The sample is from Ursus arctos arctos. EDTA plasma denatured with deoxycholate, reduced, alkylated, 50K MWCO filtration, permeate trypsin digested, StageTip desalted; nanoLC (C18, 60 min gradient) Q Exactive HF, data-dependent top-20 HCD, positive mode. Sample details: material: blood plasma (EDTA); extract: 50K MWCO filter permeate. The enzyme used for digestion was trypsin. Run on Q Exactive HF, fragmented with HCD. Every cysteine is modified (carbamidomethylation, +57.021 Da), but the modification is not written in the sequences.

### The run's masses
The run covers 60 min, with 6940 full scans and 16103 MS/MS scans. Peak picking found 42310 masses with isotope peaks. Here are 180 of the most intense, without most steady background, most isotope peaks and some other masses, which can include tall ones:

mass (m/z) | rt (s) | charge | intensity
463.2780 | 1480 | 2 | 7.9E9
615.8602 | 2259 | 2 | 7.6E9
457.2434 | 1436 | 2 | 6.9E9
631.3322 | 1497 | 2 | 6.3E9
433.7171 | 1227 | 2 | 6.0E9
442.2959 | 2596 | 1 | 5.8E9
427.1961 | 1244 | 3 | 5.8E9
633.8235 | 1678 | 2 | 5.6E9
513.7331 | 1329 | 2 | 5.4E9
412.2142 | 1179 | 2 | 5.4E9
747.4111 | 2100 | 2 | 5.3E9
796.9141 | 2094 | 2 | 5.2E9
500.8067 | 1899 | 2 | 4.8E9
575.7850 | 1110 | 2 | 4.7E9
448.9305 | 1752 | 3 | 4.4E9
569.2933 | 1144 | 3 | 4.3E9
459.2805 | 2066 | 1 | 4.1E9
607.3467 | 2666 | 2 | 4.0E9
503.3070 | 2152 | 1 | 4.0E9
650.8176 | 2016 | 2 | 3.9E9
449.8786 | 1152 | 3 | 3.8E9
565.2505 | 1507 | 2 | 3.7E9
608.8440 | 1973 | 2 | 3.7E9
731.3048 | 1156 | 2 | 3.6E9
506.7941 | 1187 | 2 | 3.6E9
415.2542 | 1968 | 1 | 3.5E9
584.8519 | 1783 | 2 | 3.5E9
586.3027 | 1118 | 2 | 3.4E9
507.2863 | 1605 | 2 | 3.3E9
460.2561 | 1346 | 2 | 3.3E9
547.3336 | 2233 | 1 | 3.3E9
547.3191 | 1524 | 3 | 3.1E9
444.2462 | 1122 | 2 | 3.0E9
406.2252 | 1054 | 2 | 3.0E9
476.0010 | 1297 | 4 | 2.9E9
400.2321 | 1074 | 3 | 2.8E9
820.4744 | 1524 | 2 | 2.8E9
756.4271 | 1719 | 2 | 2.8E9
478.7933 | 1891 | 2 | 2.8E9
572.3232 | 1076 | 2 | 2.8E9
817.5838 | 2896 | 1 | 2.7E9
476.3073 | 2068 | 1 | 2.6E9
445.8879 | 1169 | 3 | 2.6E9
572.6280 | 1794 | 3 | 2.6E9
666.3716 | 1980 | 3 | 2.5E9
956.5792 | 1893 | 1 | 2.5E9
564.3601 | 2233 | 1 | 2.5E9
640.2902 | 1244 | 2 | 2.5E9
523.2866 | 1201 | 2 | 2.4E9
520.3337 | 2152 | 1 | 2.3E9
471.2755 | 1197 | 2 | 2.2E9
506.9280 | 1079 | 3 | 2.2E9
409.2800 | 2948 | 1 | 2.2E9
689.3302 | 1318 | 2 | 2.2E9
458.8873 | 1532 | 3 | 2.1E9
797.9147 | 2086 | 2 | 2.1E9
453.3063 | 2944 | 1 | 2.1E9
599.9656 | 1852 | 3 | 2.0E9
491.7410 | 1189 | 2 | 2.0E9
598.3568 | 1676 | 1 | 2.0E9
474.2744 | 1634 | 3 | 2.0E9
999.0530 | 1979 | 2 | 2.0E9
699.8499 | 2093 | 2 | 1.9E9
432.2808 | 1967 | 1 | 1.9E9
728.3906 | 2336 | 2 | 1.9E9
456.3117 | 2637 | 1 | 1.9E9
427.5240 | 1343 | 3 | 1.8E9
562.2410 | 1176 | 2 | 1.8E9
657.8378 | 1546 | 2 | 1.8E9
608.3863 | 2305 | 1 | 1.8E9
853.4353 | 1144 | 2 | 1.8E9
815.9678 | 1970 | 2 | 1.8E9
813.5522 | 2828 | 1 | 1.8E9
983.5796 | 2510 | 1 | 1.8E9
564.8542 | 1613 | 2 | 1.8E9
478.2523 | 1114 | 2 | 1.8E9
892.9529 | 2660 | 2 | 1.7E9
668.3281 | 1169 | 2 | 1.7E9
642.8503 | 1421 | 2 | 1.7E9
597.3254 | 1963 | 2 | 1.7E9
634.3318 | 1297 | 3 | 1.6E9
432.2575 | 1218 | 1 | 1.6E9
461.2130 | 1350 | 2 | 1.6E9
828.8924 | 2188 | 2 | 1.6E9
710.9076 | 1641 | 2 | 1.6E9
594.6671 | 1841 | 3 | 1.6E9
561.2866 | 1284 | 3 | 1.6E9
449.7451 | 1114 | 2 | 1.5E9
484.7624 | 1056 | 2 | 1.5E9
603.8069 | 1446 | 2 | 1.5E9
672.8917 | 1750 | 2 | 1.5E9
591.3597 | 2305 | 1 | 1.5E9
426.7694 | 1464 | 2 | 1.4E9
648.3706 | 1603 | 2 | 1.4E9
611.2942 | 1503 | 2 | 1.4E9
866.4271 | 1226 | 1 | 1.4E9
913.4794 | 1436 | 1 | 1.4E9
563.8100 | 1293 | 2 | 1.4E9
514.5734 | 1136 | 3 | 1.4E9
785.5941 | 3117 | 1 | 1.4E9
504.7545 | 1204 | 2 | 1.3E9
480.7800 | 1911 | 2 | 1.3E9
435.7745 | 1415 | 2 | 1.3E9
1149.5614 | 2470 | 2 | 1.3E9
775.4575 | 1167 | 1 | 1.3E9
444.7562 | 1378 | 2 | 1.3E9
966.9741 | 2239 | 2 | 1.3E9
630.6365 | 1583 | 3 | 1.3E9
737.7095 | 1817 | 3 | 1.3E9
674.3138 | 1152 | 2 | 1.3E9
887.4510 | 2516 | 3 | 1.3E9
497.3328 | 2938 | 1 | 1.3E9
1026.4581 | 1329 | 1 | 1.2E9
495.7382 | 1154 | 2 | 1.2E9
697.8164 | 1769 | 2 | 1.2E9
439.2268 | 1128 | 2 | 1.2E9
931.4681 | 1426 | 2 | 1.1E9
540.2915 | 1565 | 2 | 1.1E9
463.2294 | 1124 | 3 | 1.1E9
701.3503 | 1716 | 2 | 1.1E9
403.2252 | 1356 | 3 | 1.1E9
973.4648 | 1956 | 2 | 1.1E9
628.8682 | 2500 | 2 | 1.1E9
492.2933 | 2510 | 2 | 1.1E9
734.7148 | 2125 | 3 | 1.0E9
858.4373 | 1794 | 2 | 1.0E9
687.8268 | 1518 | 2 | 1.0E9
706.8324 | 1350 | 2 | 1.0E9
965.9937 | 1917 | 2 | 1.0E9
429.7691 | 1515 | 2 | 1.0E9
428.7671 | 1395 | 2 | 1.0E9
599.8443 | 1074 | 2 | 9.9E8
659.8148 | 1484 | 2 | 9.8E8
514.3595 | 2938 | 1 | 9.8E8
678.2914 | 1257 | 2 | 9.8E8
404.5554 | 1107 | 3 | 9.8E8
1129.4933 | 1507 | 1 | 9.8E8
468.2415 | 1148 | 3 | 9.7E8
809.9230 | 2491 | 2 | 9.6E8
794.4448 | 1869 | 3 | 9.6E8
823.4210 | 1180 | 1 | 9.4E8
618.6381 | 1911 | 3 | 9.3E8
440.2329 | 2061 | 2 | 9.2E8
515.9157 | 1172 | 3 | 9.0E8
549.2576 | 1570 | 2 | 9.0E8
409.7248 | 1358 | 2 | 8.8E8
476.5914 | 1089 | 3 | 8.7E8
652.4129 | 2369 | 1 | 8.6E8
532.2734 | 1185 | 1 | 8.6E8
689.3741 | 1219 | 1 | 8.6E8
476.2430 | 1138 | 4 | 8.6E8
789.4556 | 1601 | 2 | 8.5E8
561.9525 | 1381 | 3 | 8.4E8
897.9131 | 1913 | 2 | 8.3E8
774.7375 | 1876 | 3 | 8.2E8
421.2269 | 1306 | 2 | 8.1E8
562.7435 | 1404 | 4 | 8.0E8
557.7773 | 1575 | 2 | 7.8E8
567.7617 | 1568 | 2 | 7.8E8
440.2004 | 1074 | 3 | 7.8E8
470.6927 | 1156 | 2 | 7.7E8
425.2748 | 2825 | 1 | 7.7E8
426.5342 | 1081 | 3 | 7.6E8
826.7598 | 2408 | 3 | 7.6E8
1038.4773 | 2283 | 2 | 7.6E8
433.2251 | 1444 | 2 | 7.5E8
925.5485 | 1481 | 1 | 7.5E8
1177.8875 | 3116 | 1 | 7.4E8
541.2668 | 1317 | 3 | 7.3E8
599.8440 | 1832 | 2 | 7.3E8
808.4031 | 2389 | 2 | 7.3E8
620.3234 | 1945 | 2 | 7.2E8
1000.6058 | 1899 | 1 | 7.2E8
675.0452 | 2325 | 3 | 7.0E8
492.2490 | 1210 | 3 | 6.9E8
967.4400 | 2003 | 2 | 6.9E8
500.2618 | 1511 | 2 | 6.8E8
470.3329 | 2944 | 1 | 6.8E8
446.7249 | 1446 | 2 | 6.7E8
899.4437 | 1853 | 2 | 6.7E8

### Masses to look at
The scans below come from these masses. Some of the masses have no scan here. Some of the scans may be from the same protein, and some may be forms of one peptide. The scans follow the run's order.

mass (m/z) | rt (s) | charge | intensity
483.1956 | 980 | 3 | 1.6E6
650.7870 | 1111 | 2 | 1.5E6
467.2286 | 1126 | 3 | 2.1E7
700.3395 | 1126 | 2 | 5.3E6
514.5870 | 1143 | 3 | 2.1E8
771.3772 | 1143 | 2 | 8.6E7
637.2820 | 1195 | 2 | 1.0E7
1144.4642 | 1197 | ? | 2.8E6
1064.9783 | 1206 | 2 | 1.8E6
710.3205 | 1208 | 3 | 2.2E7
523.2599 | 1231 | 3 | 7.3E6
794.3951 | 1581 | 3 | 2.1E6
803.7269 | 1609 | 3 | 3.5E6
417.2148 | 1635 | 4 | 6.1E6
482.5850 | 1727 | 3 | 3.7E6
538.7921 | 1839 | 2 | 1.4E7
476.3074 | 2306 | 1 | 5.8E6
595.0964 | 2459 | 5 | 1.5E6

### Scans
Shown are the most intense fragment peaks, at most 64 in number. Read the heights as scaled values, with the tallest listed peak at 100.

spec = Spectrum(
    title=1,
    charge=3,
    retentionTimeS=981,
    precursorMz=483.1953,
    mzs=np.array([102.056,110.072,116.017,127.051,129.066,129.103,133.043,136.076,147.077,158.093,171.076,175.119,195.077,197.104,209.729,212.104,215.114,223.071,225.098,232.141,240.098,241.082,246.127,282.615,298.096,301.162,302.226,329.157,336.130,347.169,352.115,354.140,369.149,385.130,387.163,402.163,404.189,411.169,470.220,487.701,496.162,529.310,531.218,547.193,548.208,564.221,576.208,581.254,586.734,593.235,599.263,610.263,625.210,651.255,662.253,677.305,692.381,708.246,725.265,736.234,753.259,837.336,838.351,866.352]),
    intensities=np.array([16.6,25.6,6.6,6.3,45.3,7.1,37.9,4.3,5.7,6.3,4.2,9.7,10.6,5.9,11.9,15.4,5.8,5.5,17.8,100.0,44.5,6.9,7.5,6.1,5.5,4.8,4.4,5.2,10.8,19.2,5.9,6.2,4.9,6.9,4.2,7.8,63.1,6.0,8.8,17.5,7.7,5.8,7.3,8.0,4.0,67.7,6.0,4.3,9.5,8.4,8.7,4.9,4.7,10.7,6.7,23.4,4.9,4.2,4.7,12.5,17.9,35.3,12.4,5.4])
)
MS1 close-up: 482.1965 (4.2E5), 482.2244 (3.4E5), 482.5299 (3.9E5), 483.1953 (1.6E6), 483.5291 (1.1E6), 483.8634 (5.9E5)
Top candidate: not identified

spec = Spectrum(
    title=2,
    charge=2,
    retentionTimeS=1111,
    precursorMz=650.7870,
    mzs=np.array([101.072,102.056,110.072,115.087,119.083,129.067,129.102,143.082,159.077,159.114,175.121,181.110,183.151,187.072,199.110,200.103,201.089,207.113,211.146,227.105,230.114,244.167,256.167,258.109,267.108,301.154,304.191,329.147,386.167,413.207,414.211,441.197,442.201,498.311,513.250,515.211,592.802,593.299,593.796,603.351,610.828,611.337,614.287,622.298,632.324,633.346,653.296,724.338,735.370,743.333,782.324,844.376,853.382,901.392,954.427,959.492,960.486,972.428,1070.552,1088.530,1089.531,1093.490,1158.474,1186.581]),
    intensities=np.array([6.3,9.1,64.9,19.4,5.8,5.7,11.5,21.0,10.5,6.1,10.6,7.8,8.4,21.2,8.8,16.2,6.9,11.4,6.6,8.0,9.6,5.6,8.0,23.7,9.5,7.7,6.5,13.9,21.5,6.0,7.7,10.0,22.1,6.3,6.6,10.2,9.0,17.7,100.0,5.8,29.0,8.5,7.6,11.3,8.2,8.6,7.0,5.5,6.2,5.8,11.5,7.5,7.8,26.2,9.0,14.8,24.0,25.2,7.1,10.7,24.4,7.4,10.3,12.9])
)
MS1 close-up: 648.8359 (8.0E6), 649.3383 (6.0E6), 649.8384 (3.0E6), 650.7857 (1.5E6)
Top candidate: AAGEAGTEVEHET [high]
From: Fibrinogen alpha chain (A0A452RFM8, Ursus americanus)
Fragment assignments:
| m/z | ion |
|---|---|
| 110.072 | immonium H |
| 901.392 | y8 |
| 972.428 | y9 |
| 258.109 | internal AGE |
| 442.201 | y8-H2O²⁺ |
| 386.167 | y3 |
| 143.082 | b2 |
| 115.087 | a2 |
| 200.103 | b3 |
| 329.147 | b4 |
| 1158.474 | y11 |
| 515.211 | y4 |
| 230.114 | internal AGT |
| 102.056 | y1-H2O |
| 954.427 | y9-H2O |
| 301.154 | a4 |
| 614.287 | y5 |
| 844.376 | y7 |
| 743.333 | y6 |

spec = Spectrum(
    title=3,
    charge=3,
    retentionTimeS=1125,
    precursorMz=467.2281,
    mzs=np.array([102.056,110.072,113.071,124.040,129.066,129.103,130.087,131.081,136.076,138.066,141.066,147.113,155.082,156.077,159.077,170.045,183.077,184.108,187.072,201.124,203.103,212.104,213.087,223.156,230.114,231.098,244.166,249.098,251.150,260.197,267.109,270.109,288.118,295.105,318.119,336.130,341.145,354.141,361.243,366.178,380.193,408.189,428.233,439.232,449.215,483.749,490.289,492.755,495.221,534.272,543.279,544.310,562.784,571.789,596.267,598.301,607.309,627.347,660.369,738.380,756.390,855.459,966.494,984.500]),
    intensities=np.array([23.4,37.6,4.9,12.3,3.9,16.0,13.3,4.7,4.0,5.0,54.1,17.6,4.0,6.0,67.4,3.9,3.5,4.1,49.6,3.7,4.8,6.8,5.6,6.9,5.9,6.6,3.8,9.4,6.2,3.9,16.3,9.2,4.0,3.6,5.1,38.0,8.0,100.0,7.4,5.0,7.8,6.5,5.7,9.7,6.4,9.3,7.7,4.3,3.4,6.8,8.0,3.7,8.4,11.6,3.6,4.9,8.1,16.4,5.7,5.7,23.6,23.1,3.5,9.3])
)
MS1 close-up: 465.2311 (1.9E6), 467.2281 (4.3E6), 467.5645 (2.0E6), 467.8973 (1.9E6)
Top candidate: GEAGTEVEHETLK [high]
From: Fibrinogen alpha chain (A0A452RFM8, Ursus americanus)
Fragment assignments:
| m/z | ion |
|---|---|
| 159.077 | a2 |
| 187.072 | b2 |
| 110.072 | immonium H |
| 756.390 | y6 |
| 102.056 | immonium E |
| 855.459 | y7 |
| 147.113 | y1 |
| 627.347 | y5 |
| 267.109 | internal EH |
| 129.103 | y1-H2O |
| 130.087 | y1-NH3 |
| 571.789 | y10²⁺ |
| 249.098 | internal EH-H2O |
| 483.749 | y8-H2O²⁺ |
| 984.500 | y8 |
| 270.109 | internal GTE-H2O |
| 562.784 | y10-H2O²⁺ |
| 607.309 | y11²⁺ |
| 543.279 | y9²⁺ |
| 490.289 | y4 |
| 361.243 | y3 |
| 534.272 | y9-H2O²⁺ |
| 231.098 | internal TE |
| 230.114 | a3 |
| 428.233 | y7²⁺ |
| 738.380 | y6-H2O |
| 213.087 | internal TE-H2O |
| 366.178 | internal VEH |
| 598.301 | y11-H2O²⁺ |
| 203.103 | internal TE-CO |
| 492.755 | y8²⁺ |
| 288.118 | internal GTE |
| 260.197 | y2 |
| 129.066 | internal AG |
| 966.494 | y8-H2O |
| 495.221 | internal EVEH |

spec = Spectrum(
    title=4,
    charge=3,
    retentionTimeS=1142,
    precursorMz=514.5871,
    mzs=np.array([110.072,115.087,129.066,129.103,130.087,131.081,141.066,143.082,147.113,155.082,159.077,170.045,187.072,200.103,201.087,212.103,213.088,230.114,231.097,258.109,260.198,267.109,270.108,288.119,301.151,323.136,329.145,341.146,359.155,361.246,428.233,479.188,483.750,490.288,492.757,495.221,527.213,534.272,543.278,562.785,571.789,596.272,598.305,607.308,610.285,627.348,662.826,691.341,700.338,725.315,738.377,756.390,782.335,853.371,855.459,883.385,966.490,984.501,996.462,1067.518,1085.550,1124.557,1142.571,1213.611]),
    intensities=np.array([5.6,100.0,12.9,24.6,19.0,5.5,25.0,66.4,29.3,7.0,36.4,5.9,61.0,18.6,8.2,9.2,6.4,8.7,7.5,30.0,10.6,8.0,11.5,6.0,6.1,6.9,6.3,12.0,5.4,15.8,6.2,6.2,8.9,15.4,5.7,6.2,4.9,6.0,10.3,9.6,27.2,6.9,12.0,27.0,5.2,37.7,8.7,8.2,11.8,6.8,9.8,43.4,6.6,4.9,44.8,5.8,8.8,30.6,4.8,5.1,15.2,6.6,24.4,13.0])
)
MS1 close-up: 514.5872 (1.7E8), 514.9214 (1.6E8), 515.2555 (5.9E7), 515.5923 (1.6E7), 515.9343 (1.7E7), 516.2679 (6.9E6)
Relative to scan 3, the neutral mass is about 142.08 Da heavier. The peaks in common include scan 3's y6, y7, y7²⁺, y8, y8²⁺, y9²⁺, y10²⁺ and y11²⁺. Shifted by that mass: that scan's b2 to 329.145 (b4 here).
Top candidate: AAGEAGTEVEHETLK [high]
From: Fibrinogen alpha chain (A0A452RFM8, Ursus americanus)
Fragment assignments:
| m/z | ion |
|---|---|
| 115.087 | a2 |
| 143.082 | b2 |
| 187.072 | internal GE |
| 855.459 | y7 |
| 756.390 | y6 |
| 627.348 | y5 |
| 159.077 | internal GT |
| 984.501 | y8 |
| 258.109 | internal AGE |
| 147.113 | y1 |
| 571.789 | y10²⁺ |
| 607.308 | y11²⁺ |
| 141.066 | internal GT-H2O |
| 129.103 | y1-H2O |
| 1142.571 | y10 |
| 130.087 | y1-NH3 |
| 200.103 | b3 |
| 361.246 | y3 |
| 490.288 | y4 |
| 1085.550 | y9 |
| 1213.611 | y11 |
| 129.066 | internal AG |
| 598.305 | y11-H2O²⁺ |
| 700.338 | y13²⁺ |
| 270.108 | internal GTE-H2O |
| 260.198 | y2 |
| 543.278 | y9²⁺ |
| 738.377 | y6-H2O |
| 562.785 | y10-H2O²⁺ |
| 212.103 | internal AGT-H2O |
| 483.750 | y8-H2O²⁺ |
| 966.490 | y8-H2O |
| 662.826 | y12-H2O²⁺ |
| 230.114 | internal AGT |
| 691.341 | y13-H2O²⁺ |
| 201.087 | internal EA |
| 267.109 | internal EH |
| 231.097 | internal TE |
| 1124.557 | y10-H2O |
| 213.088 | internal TE-H2O |
| 329.145 | b4 |
| 495.221 | internal EVEH |
| 428.233 | y7²⁺ |
| 301.151 | a4 |
| 288.119 | internal GTE |
| 534.272 | y9-H2O²⁺ |
| 492.757 | y8²⁺ |
| 110.072 | immonium H |
| 131.081 | internal GT-CO |
| 359.155 | internal EAGT |

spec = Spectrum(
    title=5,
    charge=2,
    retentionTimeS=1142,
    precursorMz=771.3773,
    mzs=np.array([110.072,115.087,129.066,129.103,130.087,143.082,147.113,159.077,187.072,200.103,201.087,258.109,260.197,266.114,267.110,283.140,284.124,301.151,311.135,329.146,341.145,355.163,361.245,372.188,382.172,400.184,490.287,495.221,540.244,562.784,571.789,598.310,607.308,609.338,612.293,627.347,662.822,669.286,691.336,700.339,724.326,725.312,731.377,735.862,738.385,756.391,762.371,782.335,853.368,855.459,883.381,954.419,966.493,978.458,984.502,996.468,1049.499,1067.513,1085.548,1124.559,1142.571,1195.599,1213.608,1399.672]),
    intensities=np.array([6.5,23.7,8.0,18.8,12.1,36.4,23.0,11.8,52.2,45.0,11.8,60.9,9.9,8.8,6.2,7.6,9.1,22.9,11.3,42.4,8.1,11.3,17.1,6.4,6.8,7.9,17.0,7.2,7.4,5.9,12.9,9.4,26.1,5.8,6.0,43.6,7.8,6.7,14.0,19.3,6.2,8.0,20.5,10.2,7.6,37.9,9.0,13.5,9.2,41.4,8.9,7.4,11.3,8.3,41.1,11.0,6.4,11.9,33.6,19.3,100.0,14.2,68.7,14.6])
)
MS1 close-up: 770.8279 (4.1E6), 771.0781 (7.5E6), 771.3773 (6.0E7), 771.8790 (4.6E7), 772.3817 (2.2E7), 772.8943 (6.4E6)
The same neutral mass as scan 4, at another charge and at about the same time. Recurring here: scan 4's y7, y8, y9, y10, y10²⁺, y11, y11²⁺ and y13²⁺.
Top candidate: AAGEAGTEVEHETLK [high]
From: Fibrinogen alpha chain (A0A452RFM8, Ursus americanus)
Fragment assignments:
| m/z | ion |
|---|---|
| 1142.571 | y10 |
| 1213.608 | y11 |
| 258.109 | internal AGE |
| 187.072 | internal GE |
| 200.103 | b3 |
| 627.347 | y5 |
| 329.146 | b4 |
| 855.459 | y7 |
| 984.502 | y8 |
| 756.391 | y6 |
| 143.082 | b2 |
| 1085.548 | y9 |
| 607.308 | y11²⁺ |
| 115.087 | a2 |
| 147.113 | y1 |
| 301.151 | a4 |
| 1124.559 | y10-H2O |
| 700.339 | y13²⁺ |
| 129.103 | y1-H2O |
| 361.245 | y3 |
| 490.287 | y4 |
| 1399.672 | y13 |
| 1195.599 | y11-H2O |
| 691.336 | y13-H2O²⁺ |
| 571.789 | y10²⁺ |
| 130.087 | y1-NH3 |
| 159.077 | internal GT |
| 201.087 | internal EA |
| 966.493 | y8-H2O |
| 311.135 | b4-H2O |
| 735.862 | y14²⁺ |
| 260.197 | y2 |
| 762.371 | precursor-H2O²⁺ |
| 129.066 | internal AG |
| 400.184 | b5 |
| 662.822 | y12-H2O²⁺ |
| 738.385 | y6-H2O |
| 540.244 | b7-H2O |
| 495.221 | internal EVEH |
| 382.172 | b5-H2O |
| 669.286 | b8-H2O |
| 110.072 | immonium H |
| 372.188 | a5 |
| 267.110 | internal EH |
| 562.784 | y10-H2O²⁺ |
| 609.338 | y5-H2O |

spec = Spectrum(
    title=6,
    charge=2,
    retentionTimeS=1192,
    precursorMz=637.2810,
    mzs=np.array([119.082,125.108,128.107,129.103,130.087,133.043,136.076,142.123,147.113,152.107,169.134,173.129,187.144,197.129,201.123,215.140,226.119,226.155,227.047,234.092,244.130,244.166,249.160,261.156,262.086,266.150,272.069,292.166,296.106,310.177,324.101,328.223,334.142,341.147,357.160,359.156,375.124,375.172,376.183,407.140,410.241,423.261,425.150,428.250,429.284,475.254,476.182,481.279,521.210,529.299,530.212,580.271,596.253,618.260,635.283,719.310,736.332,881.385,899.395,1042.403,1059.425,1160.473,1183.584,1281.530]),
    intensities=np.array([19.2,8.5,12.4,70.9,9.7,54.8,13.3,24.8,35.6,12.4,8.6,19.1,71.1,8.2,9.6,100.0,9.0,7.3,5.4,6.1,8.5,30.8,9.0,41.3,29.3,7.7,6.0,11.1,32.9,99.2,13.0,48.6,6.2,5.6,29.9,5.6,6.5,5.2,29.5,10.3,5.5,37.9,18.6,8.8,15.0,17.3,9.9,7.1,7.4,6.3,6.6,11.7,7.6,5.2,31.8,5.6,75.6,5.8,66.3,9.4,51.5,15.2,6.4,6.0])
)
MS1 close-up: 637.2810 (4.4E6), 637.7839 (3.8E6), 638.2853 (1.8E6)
Top candidate: LTCYTCVDNK [high]
From: MAC-inhibitory protein (CD59, A0A452S919, Ursus americanus)
Fragment assignments:
| m/z | ion |
|---|---|
| 215.140 | b2 |
| 736.332 | y6 |
| 187.144 | a2 |
| 129.103 | y1-H2O |
| 899.395 | y7 |
| 133.043 | immonium C(cam) |
| 1059.425 | y8 |
| 261.156 | y2 |
| 147.113 | y1 |
| 296.106 | internal CY-CO |
| 635.283 | y5 |
| 357.160 | b3-H2O |
| 376.183 | y3 |
| 262.086 | internal TC |
| 425.150 | internal TCY |
| 475.254 | y4 |
| 1160.473 | y9 |
| 136.076 | immonium Y |
| 324.101 | internal CY |
| 407.140 | internal TCY-H2O |
| 476.182 | internal TCVD |
| 130.087 | y1-NH3 |
| 1042.403 | y8-NH3 |
| 244.130 | y2-NH3 |
| 197.129 | b2-H2O |
| 521.210 | y8-H2O²⁺ |
| 530.212 | y8²⁺ |
| 234.092 | internal TC-CO |
| 881.385 | y7-H2O |
| 719.310 | y6-NH3 |
| 359.156 | y3-NH3 |
| 375.172 | b3 |
| 618.260 | y5-NH3 |

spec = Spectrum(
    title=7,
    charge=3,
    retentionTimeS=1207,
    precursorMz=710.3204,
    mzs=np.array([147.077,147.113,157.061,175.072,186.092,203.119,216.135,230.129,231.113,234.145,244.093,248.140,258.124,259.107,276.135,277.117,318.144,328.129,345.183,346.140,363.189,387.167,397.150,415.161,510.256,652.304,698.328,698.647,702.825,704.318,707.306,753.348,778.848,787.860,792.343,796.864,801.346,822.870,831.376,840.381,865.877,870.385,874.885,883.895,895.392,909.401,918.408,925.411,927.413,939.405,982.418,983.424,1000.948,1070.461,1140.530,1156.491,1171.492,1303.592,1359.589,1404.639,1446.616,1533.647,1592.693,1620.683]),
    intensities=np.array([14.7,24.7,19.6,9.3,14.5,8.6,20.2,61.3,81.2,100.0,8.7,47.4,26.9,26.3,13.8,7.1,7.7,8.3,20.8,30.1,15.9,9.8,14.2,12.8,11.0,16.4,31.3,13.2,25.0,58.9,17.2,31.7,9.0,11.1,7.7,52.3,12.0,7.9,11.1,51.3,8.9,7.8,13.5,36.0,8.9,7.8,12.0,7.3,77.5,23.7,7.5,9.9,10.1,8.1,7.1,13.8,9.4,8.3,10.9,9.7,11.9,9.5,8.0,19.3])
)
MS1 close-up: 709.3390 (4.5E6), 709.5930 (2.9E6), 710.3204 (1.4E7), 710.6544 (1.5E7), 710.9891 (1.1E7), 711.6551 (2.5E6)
Top candidate: QFSSSSTTYNRGDSTFESK [high]
From: Fibrinogen alpha chain (A0A452RFM8, Ursus americanus)
Fragment assignments:
| m/z | ion |
|---|---|
| 234.145 | y2 |
| 927.413 | y17²⁺ |
| 704.318 | precursor-H2O³⁺ |
| 796.864 | y14²⁺ |
| 840.381 | y15²⁺ |
| 248.140 | a2 |
| 753.348 | y13²⁺ |
| 346.140 | b3-NH3 |
| 258.124 | b2-H2O |
| 259.107 | b2-NH3 |
| 702.825 | y12²⁺ |
| 147.113 | y1 |
| 939.405 | b17-H2O²⁺ |
| 216.135 | y2-H2O |
| 157.061 | internal SS-H2O |
| 707.306 | b7-H2O |
| 652.304 | y11²⁺ |
| 363.189 | y3 |
| 147.077 | internal SS-CO |
| 276.135 | b2 |
| 874.885 | b16-H2O²⁺ |
| 918.408 | y17-H2O²⁺ |
| 801.346 | b15-H2O²⁺ |
| 787.860 | y14-H2O²⁺ |
| 831.376 | y15-H2O²⁺ |
| 510.256 | y4 |
| 1000.948 | y18²⁺ |
| 1404.639 | y12 |
| 175.072 | internal SS |
| 1303.592 | y11 |
| 870.385 | y8 |
| 1140.530 | y10 |
| 277.117 | internal FE |

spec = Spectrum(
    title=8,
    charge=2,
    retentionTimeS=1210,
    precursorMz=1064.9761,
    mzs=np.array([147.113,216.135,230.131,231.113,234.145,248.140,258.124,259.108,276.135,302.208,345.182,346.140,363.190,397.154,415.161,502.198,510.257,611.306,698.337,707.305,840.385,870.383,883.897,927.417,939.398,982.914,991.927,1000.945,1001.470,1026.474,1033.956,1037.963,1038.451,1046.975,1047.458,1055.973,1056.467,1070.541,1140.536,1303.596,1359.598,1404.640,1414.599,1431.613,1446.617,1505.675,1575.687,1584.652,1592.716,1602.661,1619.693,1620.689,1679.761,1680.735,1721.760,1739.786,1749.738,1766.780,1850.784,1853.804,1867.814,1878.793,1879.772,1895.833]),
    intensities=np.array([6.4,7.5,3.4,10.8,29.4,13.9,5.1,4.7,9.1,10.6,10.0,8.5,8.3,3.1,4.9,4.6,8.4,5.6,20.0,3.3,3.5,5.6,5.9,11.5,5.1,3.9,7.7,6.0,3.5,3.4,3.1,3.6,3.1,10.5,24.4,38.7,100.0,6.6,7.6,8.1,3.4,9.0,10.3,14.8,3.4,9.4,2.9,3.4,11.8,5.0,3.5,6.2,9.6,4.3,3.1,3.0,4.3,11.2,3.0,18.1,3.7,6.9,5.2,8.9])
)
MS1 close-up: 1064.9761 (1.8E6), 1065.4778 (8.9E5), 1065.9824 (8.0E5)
The same neutral mass as scan 7, at another charge and at about the same time. Shared peaks include scan 7's y4, y8, y10, y11, y12, y15²⁺, y17²⁺ and y18²⁺.
Top candidate: QFSSSSTTYNRGDSTFESK [high]
From: Fibrinogen alpha chain (A0A452RFM8, Ursus americanus)
Fragment assignments:
| m/z | ion |
|---|---|
| 1056.467 | precursor-NH3²⁺ |
| 1055.973 | precursor-H2O²⁺ |
| 234.145 | y2 |
| 698.337 | y6 |
| 1853.804 | y17 |
| 1431.613 | b13 |
| 248.140 | a2 |
| 1592.716 | y14 |
| 927.417 | y17²⁺ |
| 1766.780 | b16 |
| 1414.599 | b13-NH3 |
| 345.182 | y3-H2O |
| 1679.761 | y15 |
| 1505.675 | y13 |
| 276.135 | b2 |
| 1404.640 | y12 |
| 1895.833 | b17 |
| 346.140 | b3-NH3 |
| 510.257 | y4 |
| 363.190 | y3 |
| 1303.596 | y11 |
| 991.927 | b18²⁺ |
| 1140.536 | y10 |
| 216.135 | y2-H2O |
| 1878.793 | b17-NH3 |
| 147.113 | y1 |
| 1620.689 | b15 13C |
| 1000.945 | y18²⁺ |
| 883.897 | b16²⁺ |
| 611.306 | y5 |
| 870.383 | y8 |
| 258.124 | b2-H2O |
| 939.398 | b17-H2O²⁺ |
| 1602.661 | b15-NH3 |
| 259.108 | b2-NH3 |
| 1749.738 | b16-NH3 |
| 982.914 | b18-H2O²⁺ |
| 1867.814 | a17 |
| 840.385 | y15²⁺ |
| 1619.693 | b15 |
| 1026.474 | y9 |
| 707.305 | b7-H2O |
| 1575.687 | y14-NH3 |

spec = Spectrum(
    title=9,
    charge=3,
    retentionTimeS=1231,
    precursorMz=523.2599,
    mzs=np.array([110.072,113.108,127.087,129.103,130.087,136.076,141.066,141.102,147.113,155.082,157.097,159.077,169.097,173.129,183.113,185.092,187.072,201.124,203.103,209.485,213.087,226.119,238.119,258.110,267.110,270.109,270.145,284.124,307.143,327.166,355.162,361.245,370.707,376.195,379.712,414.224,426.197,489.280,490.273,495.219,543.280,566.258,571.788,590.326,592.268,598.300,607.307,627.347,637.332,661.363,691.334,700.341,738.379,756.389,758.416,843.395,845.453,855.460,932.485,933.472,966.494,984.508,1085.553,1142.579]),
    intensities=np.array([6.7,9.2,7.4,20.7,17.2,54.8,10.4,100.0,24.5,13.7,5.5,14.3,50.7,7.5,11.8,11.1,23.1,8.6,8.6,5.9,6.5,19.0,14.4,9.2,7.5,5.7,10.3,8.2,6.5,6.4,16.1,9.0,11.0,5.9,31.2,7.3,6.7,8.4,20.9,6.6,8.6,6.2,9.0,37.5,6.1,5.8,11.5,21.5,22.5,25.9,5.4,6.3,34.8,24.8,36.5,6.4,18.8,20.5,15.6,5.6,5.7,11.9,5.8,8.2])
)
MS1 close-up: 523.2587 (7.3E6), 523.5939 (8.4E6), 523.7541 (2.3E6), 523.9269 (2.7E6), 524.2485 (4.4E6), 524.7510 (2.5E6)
Against scan 5, this peptide measures about 26.02 Da heavier. The peaks in common include scan 5's y6, y7, y8, y9, y10, y10²⁺, y11²⁺ and y13²⁺. Shifted by that mass: that scan's b2 to 169.097, b3 to 226.119, b4 to 355.162, b5 to 426.197.
Top candidate: (+26)-AAGEAGTEVEHETLK [fairly high]
From: Fibrinogen alpha chain (A0A452RFM8, Ursus americanus)
Fragment assignments:
| m/z | ion |
|---|---|
| 141.102 | a2 |
| 169.097 | b2 |
| 738.379 | y6-H2O |
| 756.389 | y6 |
| 147.113 | y1 |
| 187.072 | internal GE |
| 627.347 | y5 |
| 129.103 | y1-H2O |
| 855.460 | y7 |
| 226.119 | b3 |
| 130.087 | y1-NH3 |
| 355.162 | b4 |
| 159.077 | internal GT |
| 984.508 | y8 |
| 607.307 | y11²⁺ |
| 141.066 | internal GT-H2O |
| 258.110 | internal AGE |
| 571.788 | y10²⁺ |
| 361.245 | y3 |
| 543.280 | y9²⁺ |
| 1142.579 | y10 |
| 267.110 | internal EH |
| 426.197 | b5 |
| 110.072 | immonium H |
| 495.219 | internal EVEH |
| 327.166 | a4 |
| 700.341 | y13²⁺ |
| 566.258 | b7-H2O |
| 598.300 | y11-H2O²⁺ |
| 1085.553 | y9 |
| 966.494 | y8-H2O |
| 691.334 | y13-H2O²⁺ |

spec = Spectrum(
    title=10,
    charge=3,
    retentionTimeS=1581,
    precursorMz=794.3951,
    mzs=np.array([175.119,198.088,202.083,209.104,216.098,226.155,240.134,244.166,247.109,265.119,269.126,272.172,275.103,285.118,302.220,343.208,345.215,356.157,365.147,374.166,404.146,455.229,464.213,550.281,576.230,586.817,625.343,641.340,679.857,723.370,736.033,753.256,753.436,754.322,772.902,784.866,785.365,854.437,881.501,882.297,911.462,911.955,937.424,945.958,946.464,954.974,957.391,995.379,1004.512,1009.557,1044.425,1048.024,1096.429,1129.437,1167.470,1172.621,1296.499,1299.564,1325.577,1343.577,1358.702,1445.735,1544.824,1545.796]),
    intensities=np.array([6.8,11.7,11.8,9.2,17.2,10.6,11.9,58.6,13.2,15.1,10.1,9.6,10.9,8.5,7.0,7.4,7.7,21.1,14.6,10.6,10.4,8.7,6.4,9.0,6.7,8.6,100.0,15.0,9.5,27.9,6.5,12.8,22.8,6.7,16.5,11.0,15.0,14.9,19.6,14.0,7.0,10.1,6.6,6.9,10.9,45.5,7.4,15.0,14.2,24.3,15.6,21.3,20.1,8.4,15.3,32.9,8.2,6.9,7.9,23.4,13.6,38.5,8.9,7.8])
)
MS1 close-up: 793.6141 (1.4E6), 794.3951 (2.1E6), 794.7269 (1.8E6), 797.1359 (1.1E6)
Top candidate: ASQSVSSYVNWYQQKPGQAPR [high]
From: Ig-like domain-containing protein (A0A452SNV2, Ursus americanus)
Fragment assignments:
| m/z | ion |
|---|---|
| 625.343 | y6 |
| 954.974 | y16²⁺ |
| 1172.621 | y10 |
| 1009.557 | y9 |
| 753.436 | y7 |
| 1048.024 | y18²⁺ |
| 356.157 | b4-H2O |
| 881.501 | y8 |
| 216.098 | internal SQ |
| 1004.512 | y17²⁺ |
| 1358.702 | y11 |
| 198.088 | internal SQ-H2O |
| 946.464 | y16-NH3²⁺ |
| 374.166 | b4 |
| 226.155 | internal KP |
| 269.126 | b3-H2O |
| 911.955 | y15²⁺ 13C |
| 272.172 | y2 |
| 679.857 | y11²⁺ |
| 455.229 | b5-H2O |
| 586.817 | y10²⁺ |
| 343.208 | y3 |
| 911.462 | y15²⁺ |
| 945.958 | y16-H2O²⁺ |
| 175.119 | y1 |
| 464.213 | internal SYVN |

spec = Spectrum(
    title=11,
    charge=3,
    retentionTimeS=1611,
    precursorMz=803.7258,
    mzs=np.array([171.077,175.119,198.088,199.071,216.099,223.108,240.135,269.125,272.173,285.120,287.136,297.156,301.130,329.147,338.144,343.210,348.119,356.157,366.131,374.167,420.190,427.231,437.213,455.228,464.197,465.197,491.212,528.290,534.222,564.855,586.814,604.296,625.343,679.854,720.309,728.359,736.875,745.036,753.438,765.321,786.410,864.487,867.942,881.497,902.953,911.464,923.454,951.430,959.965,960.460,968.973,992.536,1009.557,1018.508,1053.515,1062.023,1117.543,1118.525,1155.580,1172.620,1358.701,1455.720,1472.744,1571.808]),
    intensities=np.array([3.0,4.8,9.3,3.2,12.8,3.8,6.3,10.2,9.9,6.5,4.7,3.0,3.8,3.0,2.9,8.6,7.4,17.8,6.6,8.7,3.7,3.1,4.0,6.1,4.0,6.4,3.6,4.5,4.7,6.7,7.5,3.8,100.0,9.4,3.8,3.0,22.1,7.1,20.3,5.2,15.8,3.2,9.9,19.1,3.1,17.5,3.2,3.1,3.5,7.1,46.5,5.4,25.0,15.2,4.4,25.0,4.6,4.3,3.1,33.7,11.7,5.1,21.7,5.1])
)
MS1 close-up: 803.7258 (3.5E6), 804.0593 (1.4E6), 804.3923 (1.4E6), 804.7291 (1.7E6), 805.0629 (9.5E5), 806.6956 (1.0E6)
Against scan 10, this peptide measures about 27.99 Da heavier. Shared peaks include scan 10's y7, y8, y9, y10, y10²⁺, y11, y11²⁺ and y15²⁺. Shifted by that mass, divided by the ion's charge: scan 10's y16²⁺ to 968.973, y17²⁺ to 1018.508, y18²⁺ to 1062.023.
Top candidate: ASQSVS(fo)SYVNWYQQKPGQAPR [fairly high]; alternatively ASQSVSS(fo)YVNWYQQKPGQAPR [very low]
From: Ig-like domain-containing protein (A0A452SNV2, Ursus americanus)
Fragment assignments for the leading candidate:
| m/z | ion |
|---|---|
| 625.343 | y6 |
| 968.973 | y16²⁺ |
| 1172.620 | y10 |
| 1062.023 | y18²⁺ |
| 1009.557 | y9 |
| 736.875 | y12²⁺ |
| 1472.744 | y12 |
| 753.438 | y7 |
| 881.497 | y8 |
| 356.157 | b4-H2O |
| 911.464 | y15²⁺ |
| 786.410 | y13²⁺ |
| 1018.508 | y17²⁺ |
| 216.099 | internal SQ |
| 1358.701 | y11 |
| 269.125 | b3-H2O |
| 867.942 | y14²⁺ |
| 272.173 | y2 |
| 679.854 | y11²⁺ |
| 198.088 | internal SQ-H2O |
| 374.167 | b4 |
| 343.210 | y3 |
| 586.814 | y10²⁺ |
| 348.119 | internal S(fo)SY-H2O |
| 960.460 | y16-NH3²⁺ |
| 366.131 | internal S(fo)SY |
| 465.197 | internal VS(fo)SY |
| 455.228 | b5-H2O |
| 992.536 | y9-NH3 |
| 1571.808 | y13 |
| 1455.720 | y12-NH3 |
| 175.119 | y1 |
| 287.136 | b3 |
| 1117.543 | y19-NH3²⁺ |
| 528.290 | y5 |
| 1053.515 | y18-NH3²⁺ |
| 464.197 | internal NWY |
| 301.130 | internal NW |
| 420.190 | internal YQQ |
| 959.965 | y16-H2O²⁺ |
| 902.953 | y15-NH3²⁺ |
| 728.359 | y12-NH3²⁺ |
| 297.156 | internal QAP |

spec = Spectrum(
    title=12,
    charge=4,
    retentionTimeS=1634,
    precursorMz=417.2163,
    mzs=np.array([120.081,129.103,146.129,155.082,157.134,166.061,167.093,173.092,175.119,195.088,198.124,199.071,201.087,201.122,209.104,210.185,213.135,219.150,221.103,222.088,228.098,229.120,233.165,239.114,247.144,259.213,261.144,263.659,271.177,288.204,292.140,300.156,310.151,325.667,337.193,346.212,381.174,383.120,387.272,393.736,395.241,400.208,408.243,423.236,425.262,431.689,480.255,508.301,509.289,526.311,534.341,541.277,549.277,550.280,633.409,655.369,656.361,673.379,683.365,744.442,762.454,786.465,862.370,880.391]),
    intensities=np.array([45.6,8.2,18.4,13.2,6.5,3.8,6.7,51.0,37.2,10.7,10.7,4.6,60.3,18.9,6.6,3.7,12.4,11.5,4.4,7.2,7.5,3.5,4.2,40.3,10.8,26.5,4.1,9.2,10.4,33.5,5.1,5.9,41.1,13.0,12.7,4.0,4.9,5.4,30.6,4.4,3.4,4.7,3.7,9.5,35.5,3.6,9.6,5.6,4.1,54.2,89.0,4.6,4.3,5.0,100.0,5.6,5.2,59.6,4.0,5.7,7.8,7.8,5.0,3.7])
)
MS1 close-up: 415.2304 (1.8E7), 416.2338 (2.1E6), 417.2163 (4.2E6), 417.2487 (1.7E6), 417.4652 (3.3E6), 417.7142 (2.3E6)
Top candidate: THALGSESD(-h2o)IFTHLR [low]; alternatively THALGSES(-h2o)DIFTHLR [very low]; alternatively THALGSE(-h2o)SDIFTHLR [very low]
From: Fibrinogen alpha chain (A0A452RFM8, Ursus americanus)
Fragment assignments for the leading candidate:
| m/z | ion |
|---|---|
| 673.379 | y5 |
| 526.311 | y4 |
| 120.081 | immonium F |
| 310.151 | b3 |
| 239.114 | b2 |
| 175.119 | y1 |
| 425.262 | y3 |
| 288.204 | y2 |
| 337.193 | y5²⁺ |
| 213.135 | y3²⁺ |
| 271.177 | y2-NH3 |
| 480.255 | b5 |
| 423.236 | b4 |
| 263.659 | y4²⁺ |
| 786.465 | y6 |
| 209.104 | internal HA |
| 508.301 | y4-H2O |
| 655.369 | y5-H2O |
| 292.140 | b3-H2O |
| 862.370 | b9-H2O |
| 550.280 | y9²⁺ |
| 541.277 | y9-H2O²⁺ |
| 221.103 | b2-H2O |
| 393.736 | y6²⁺ |
| 549.277 | b6-H2O |
| 509.289 | y4-NH3 |
| 431.689 | b9-H2O²⁺ |
| 395.241 | a4 |

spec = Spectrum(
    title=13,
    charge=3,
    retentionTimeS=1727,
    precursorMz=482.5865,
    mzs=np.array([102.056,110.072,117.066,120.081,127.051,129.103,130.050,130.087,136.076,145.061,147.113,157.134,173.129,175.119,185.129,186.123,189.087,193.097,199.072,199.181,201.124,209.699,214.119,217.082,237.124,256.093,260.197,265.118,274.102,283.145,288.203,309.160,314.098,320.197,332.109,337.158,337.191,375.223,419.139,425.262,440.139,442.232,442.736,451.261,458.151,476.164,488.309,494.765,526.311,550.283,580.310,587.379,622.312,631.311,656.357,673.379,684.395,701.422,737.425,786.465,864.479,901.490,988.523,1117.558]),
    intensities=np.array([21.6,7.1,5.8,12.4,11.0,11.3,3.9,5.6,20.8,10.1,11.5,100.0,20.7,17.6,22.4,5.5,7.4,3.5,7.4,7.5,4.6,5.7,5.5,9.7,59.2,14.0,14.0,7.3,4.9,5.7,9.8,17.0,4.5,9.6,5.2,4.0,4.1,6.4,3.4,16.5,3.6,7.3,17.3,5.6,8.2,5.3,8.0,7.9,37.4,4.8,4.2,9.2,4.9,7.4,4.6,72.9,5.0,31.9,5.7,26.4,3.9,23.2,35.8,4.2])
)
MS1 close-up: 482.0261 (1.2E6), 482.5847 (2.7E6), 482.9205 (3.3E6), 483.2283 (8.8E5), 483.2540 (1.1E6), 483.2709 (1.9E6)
Top candidate: ALGSESDIFTHLR [high]
From: Fibrinogen alpha chain (A0A452RFM8, Ursus americanus)
Fragment assignments:
| m/z | ion |
|---|---|
| 157.134 | a2 |
| 673.379 | y5 |
| 526.311 | y4 |
| 988.523 | y8 |
| 786.465 | y6 |
| 901.490 | y7 |
| 185.129 | b2 |
| 102.056 | immonium E |
| 175.119 | y1 |
| 442.736 | y7-NH3²⁺ |
| 425.262 | y3 |
| 256.093 | internal GSE-H2O |
| 120.081 | immonium F |
| 127.051 | internal GS-H2O |
| 145.061 | internal GS |
| 288.203 | y2 |
| 217.082 | internal SE |
| 494.765 | y8²⁺ |
| 189.087 | internal SE-CO |
| 199.072 | internal SE-H2O |
| 631.311 | y11²⁺ |
| 110.072 | immonium H |
| 117.066 | internal GS-CO |
| 332.109 | internal ESD |
| 622.312 | y11-H2O²⁺ |
| 274.102 | internal GSE |
| 550.283 | y9-H2O²⁺ |
| 656.357 | y5-NH3 |
| 314.098 | internal ESD-H2O |
| 1117.558 | y9 |
| 337.191 | y5²⁺ |
| 419.139 | internal SESD |

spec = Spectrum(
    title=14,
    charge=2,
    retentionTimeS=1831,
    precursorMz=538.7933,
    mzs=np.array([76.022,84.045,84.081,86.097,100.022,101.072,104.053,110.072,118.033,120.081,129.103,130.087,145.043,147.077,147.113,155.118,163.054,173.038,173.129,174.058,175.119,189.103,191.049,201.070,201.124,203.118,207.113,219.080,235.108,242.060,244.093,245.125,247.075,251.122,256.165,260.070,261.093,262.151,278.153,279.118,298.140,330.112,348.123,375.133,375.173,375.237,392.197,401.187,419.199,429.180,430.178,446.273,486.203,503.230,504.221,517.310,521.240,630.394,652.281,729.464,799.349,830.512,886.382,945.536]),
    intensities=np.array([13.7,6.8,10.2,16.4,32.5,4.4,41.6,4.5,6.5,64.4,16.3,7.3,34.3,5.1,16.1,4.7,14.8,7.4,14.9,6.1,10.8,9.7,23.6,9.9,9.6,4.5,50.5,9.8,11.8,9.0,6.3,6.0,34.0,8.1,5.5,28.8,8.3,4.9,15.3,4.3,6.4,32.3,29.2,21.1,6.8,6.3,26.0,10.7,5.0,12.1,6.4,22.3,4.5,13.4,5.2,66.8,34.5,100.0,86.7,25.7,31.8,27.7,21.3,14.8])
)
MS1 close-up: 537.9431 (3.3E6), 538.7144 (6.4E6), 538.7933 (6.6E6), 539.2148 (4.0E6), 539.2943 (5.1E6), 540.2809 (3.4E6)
Top candidate: MDTVIAALSR [high]
From: Corticosteroid-binding globulin (Serpina6, B2D1U1, Ursus arctos)
Fragment assignments:
| m/z | ion |
|---|---|
| 630.394 | y6 |
| 517.310 | y5 |
| 104.053 | immonium M |
| 247.075 | b2 |
| 330.112 | b3-H2O |
| 348.123 | b3 |
| 830.512 | y8 |
| 729.464 | y7 |
| 446.273 | y4 |
| 86.097 | immonium L/I |
| 945.536 | y9 |
| 429.180 | b4-H2O |
| 175.119 | y1 |
| 219.080 | a2 |
| 375.237 | y3 |
| 245.125 | y2-NH3 |
| 256.165 | internal IAA |
| 262.151 | y2 |

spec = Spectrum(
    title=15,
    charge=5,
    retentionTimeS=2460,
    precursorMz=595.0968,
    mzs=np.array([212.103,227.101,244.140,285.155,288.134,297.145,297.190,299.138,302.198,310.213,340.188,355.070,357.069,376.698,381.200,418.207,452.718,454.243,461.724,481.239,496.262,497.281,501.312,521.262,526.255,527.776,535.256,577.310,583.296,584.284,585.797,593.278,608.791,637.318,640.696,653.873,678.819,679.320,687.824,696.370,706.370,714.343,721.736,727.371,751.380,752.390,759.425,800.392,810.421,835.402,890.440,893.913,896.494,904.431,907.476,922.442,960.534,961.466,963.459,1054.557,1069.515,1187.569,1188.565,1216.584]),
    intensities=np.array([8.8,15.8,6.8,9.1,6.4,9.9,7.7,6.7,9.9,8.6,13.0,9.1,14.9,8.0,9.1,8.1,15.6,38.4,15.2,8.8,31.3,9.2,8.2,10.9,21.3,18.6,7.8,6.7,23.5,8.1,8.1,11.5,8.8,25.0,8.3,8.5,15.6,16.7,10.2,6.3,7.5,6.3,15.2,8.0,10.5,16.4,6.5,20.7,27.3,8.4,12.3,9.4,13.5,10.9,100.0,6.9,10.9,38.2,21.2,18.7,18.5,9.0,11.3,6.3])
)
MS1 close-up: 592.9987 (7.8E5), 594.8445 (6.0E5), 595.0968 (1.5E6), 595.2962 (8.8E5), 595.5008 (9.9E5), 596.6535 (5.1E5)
Top candidate: SRHPDLESFFGTASTGNIFPGGLSPSHR [high]
From: Fibrinogen alpha chain (A0A452RFM8, Ursus americanus)
Fragment assignments:
| m/z | ion |
|---|---|
| 907.476 | y9 |
| 454.243 | y9²⁺ |
| 496.262 | y4 |
| 810.421 | y8 |
| 583.296 | y5 |
| 526.255 | b9-H2O²⁺ |
| 1054.557 | y10 |
| 527.776 | y10²⁺ |
| 1069.515 | b9 |
| 679.320 | b12-NH3²⁺ |
| 452.718 | b8-H2O²⁺ |
| 678.819 | b12-H2O²⁺ |
| 461.724 | b8²⁺ |
| 890.440 | y9-NH3 |
| 593.278 | b5 |
| 904.431 | b8-H2O |
| 687.824 | b12²⁺ |
| 297.145 | b5²⁺ |
| 893.913 | b17-H2O²⁺ |
| 381.200 | b3 |
| 285.155 | internal GNI |
| 608.791 | b10²⁺ |
| 212.103 | internal PGG |
| 835.402 | b7 |
| 418.207 | b7²⁺ |
| 535.256 | b9²⁺ |
| 706.370 | b6 |
| 922.442 | b8 |
| 244.140 | b2 |
| 288.134 | b5-H2O²⁺ |
| 714.343 | b13-H2O²⁺ |
| 1216.584 | b10 |
| 696.370 | y6 |

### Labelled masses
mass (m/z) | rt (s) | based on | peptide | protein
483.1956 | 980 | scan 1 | unlabelled | -
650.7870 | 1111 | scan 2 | AAGEAGTEVEHET | Fibrinogen alpha chain (A0A452RFM8)
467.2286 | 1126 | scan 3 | GEAGTEVEHETLK | Fibrinogen alpha chain (A0A452RFM8)
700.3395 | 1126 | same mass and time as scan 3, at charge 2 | GEAGTEVEHETLK | Fibrinogen alpha chain (A0A452RFM8)
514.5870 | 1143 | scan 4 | AAGEAGTEVEHETLK | Fibrinogen alpha chain (A0A452RFM8)
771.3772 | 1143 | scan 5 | AAGEAGTEVEHETLK | Fibrinogen alpha chain (A0A452RFM8)
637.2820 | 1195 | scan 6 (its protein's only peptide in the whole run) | LTCYTCVDNK | CD59 (rests on one peptide)
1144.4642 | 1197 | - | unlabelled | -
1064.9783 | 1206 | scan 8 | QFSSSSTTYNRGDSTFESK | Fibrinogen alpha chain (A0A452RFM8)
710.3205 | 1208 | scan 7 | QFSSSSTTYNRGDSTFESK | Fibrinogen alpha chain (A0A452RFM8)
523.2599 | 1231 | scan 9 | (+26)-AAGEAGTEVEHETLK | Fibrinogen alpha chain (A0A452RFM8)
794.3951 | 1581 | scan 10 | ASQSVSSYVNWYQQKPGQAPR | Ig-like domain-containing protein (A0A452SNV2)
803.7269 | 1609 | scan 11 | ASQSVS(fo)SYVNWYQQKPGQAPR (site uncertain) | Ig-like domain-containing protein (A0A452SNV2)
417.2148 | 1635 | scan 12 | THALGSESD(-h2o)IFTHLR (site uncertain) | Fibrinogen alpha chain (A0A452RFM8)
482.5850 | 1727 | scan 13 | ALGSESDIFTHLR | Fibrinogen alpha chain (A0A452RFM8)
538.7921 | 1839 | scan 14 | MDTVIAALSR | Serpina6
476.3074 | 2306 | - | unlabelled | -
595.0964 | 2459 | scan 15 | SRHPDLESFFGTASTGNIFPGGLSPSHR | Fibrinogen alpha chain (A0A452RFM8)

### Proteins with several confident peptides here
- Scans 2, 3, 4, 5, 7, 8, 9, 12, 13 and 15: 7 peptides of Fibrinogen alpha chain (A0A452RFM8, Ursus americanus). These scans cover residues 707-734, 740-754, 770-788 and 792-806 of its 1064 residues.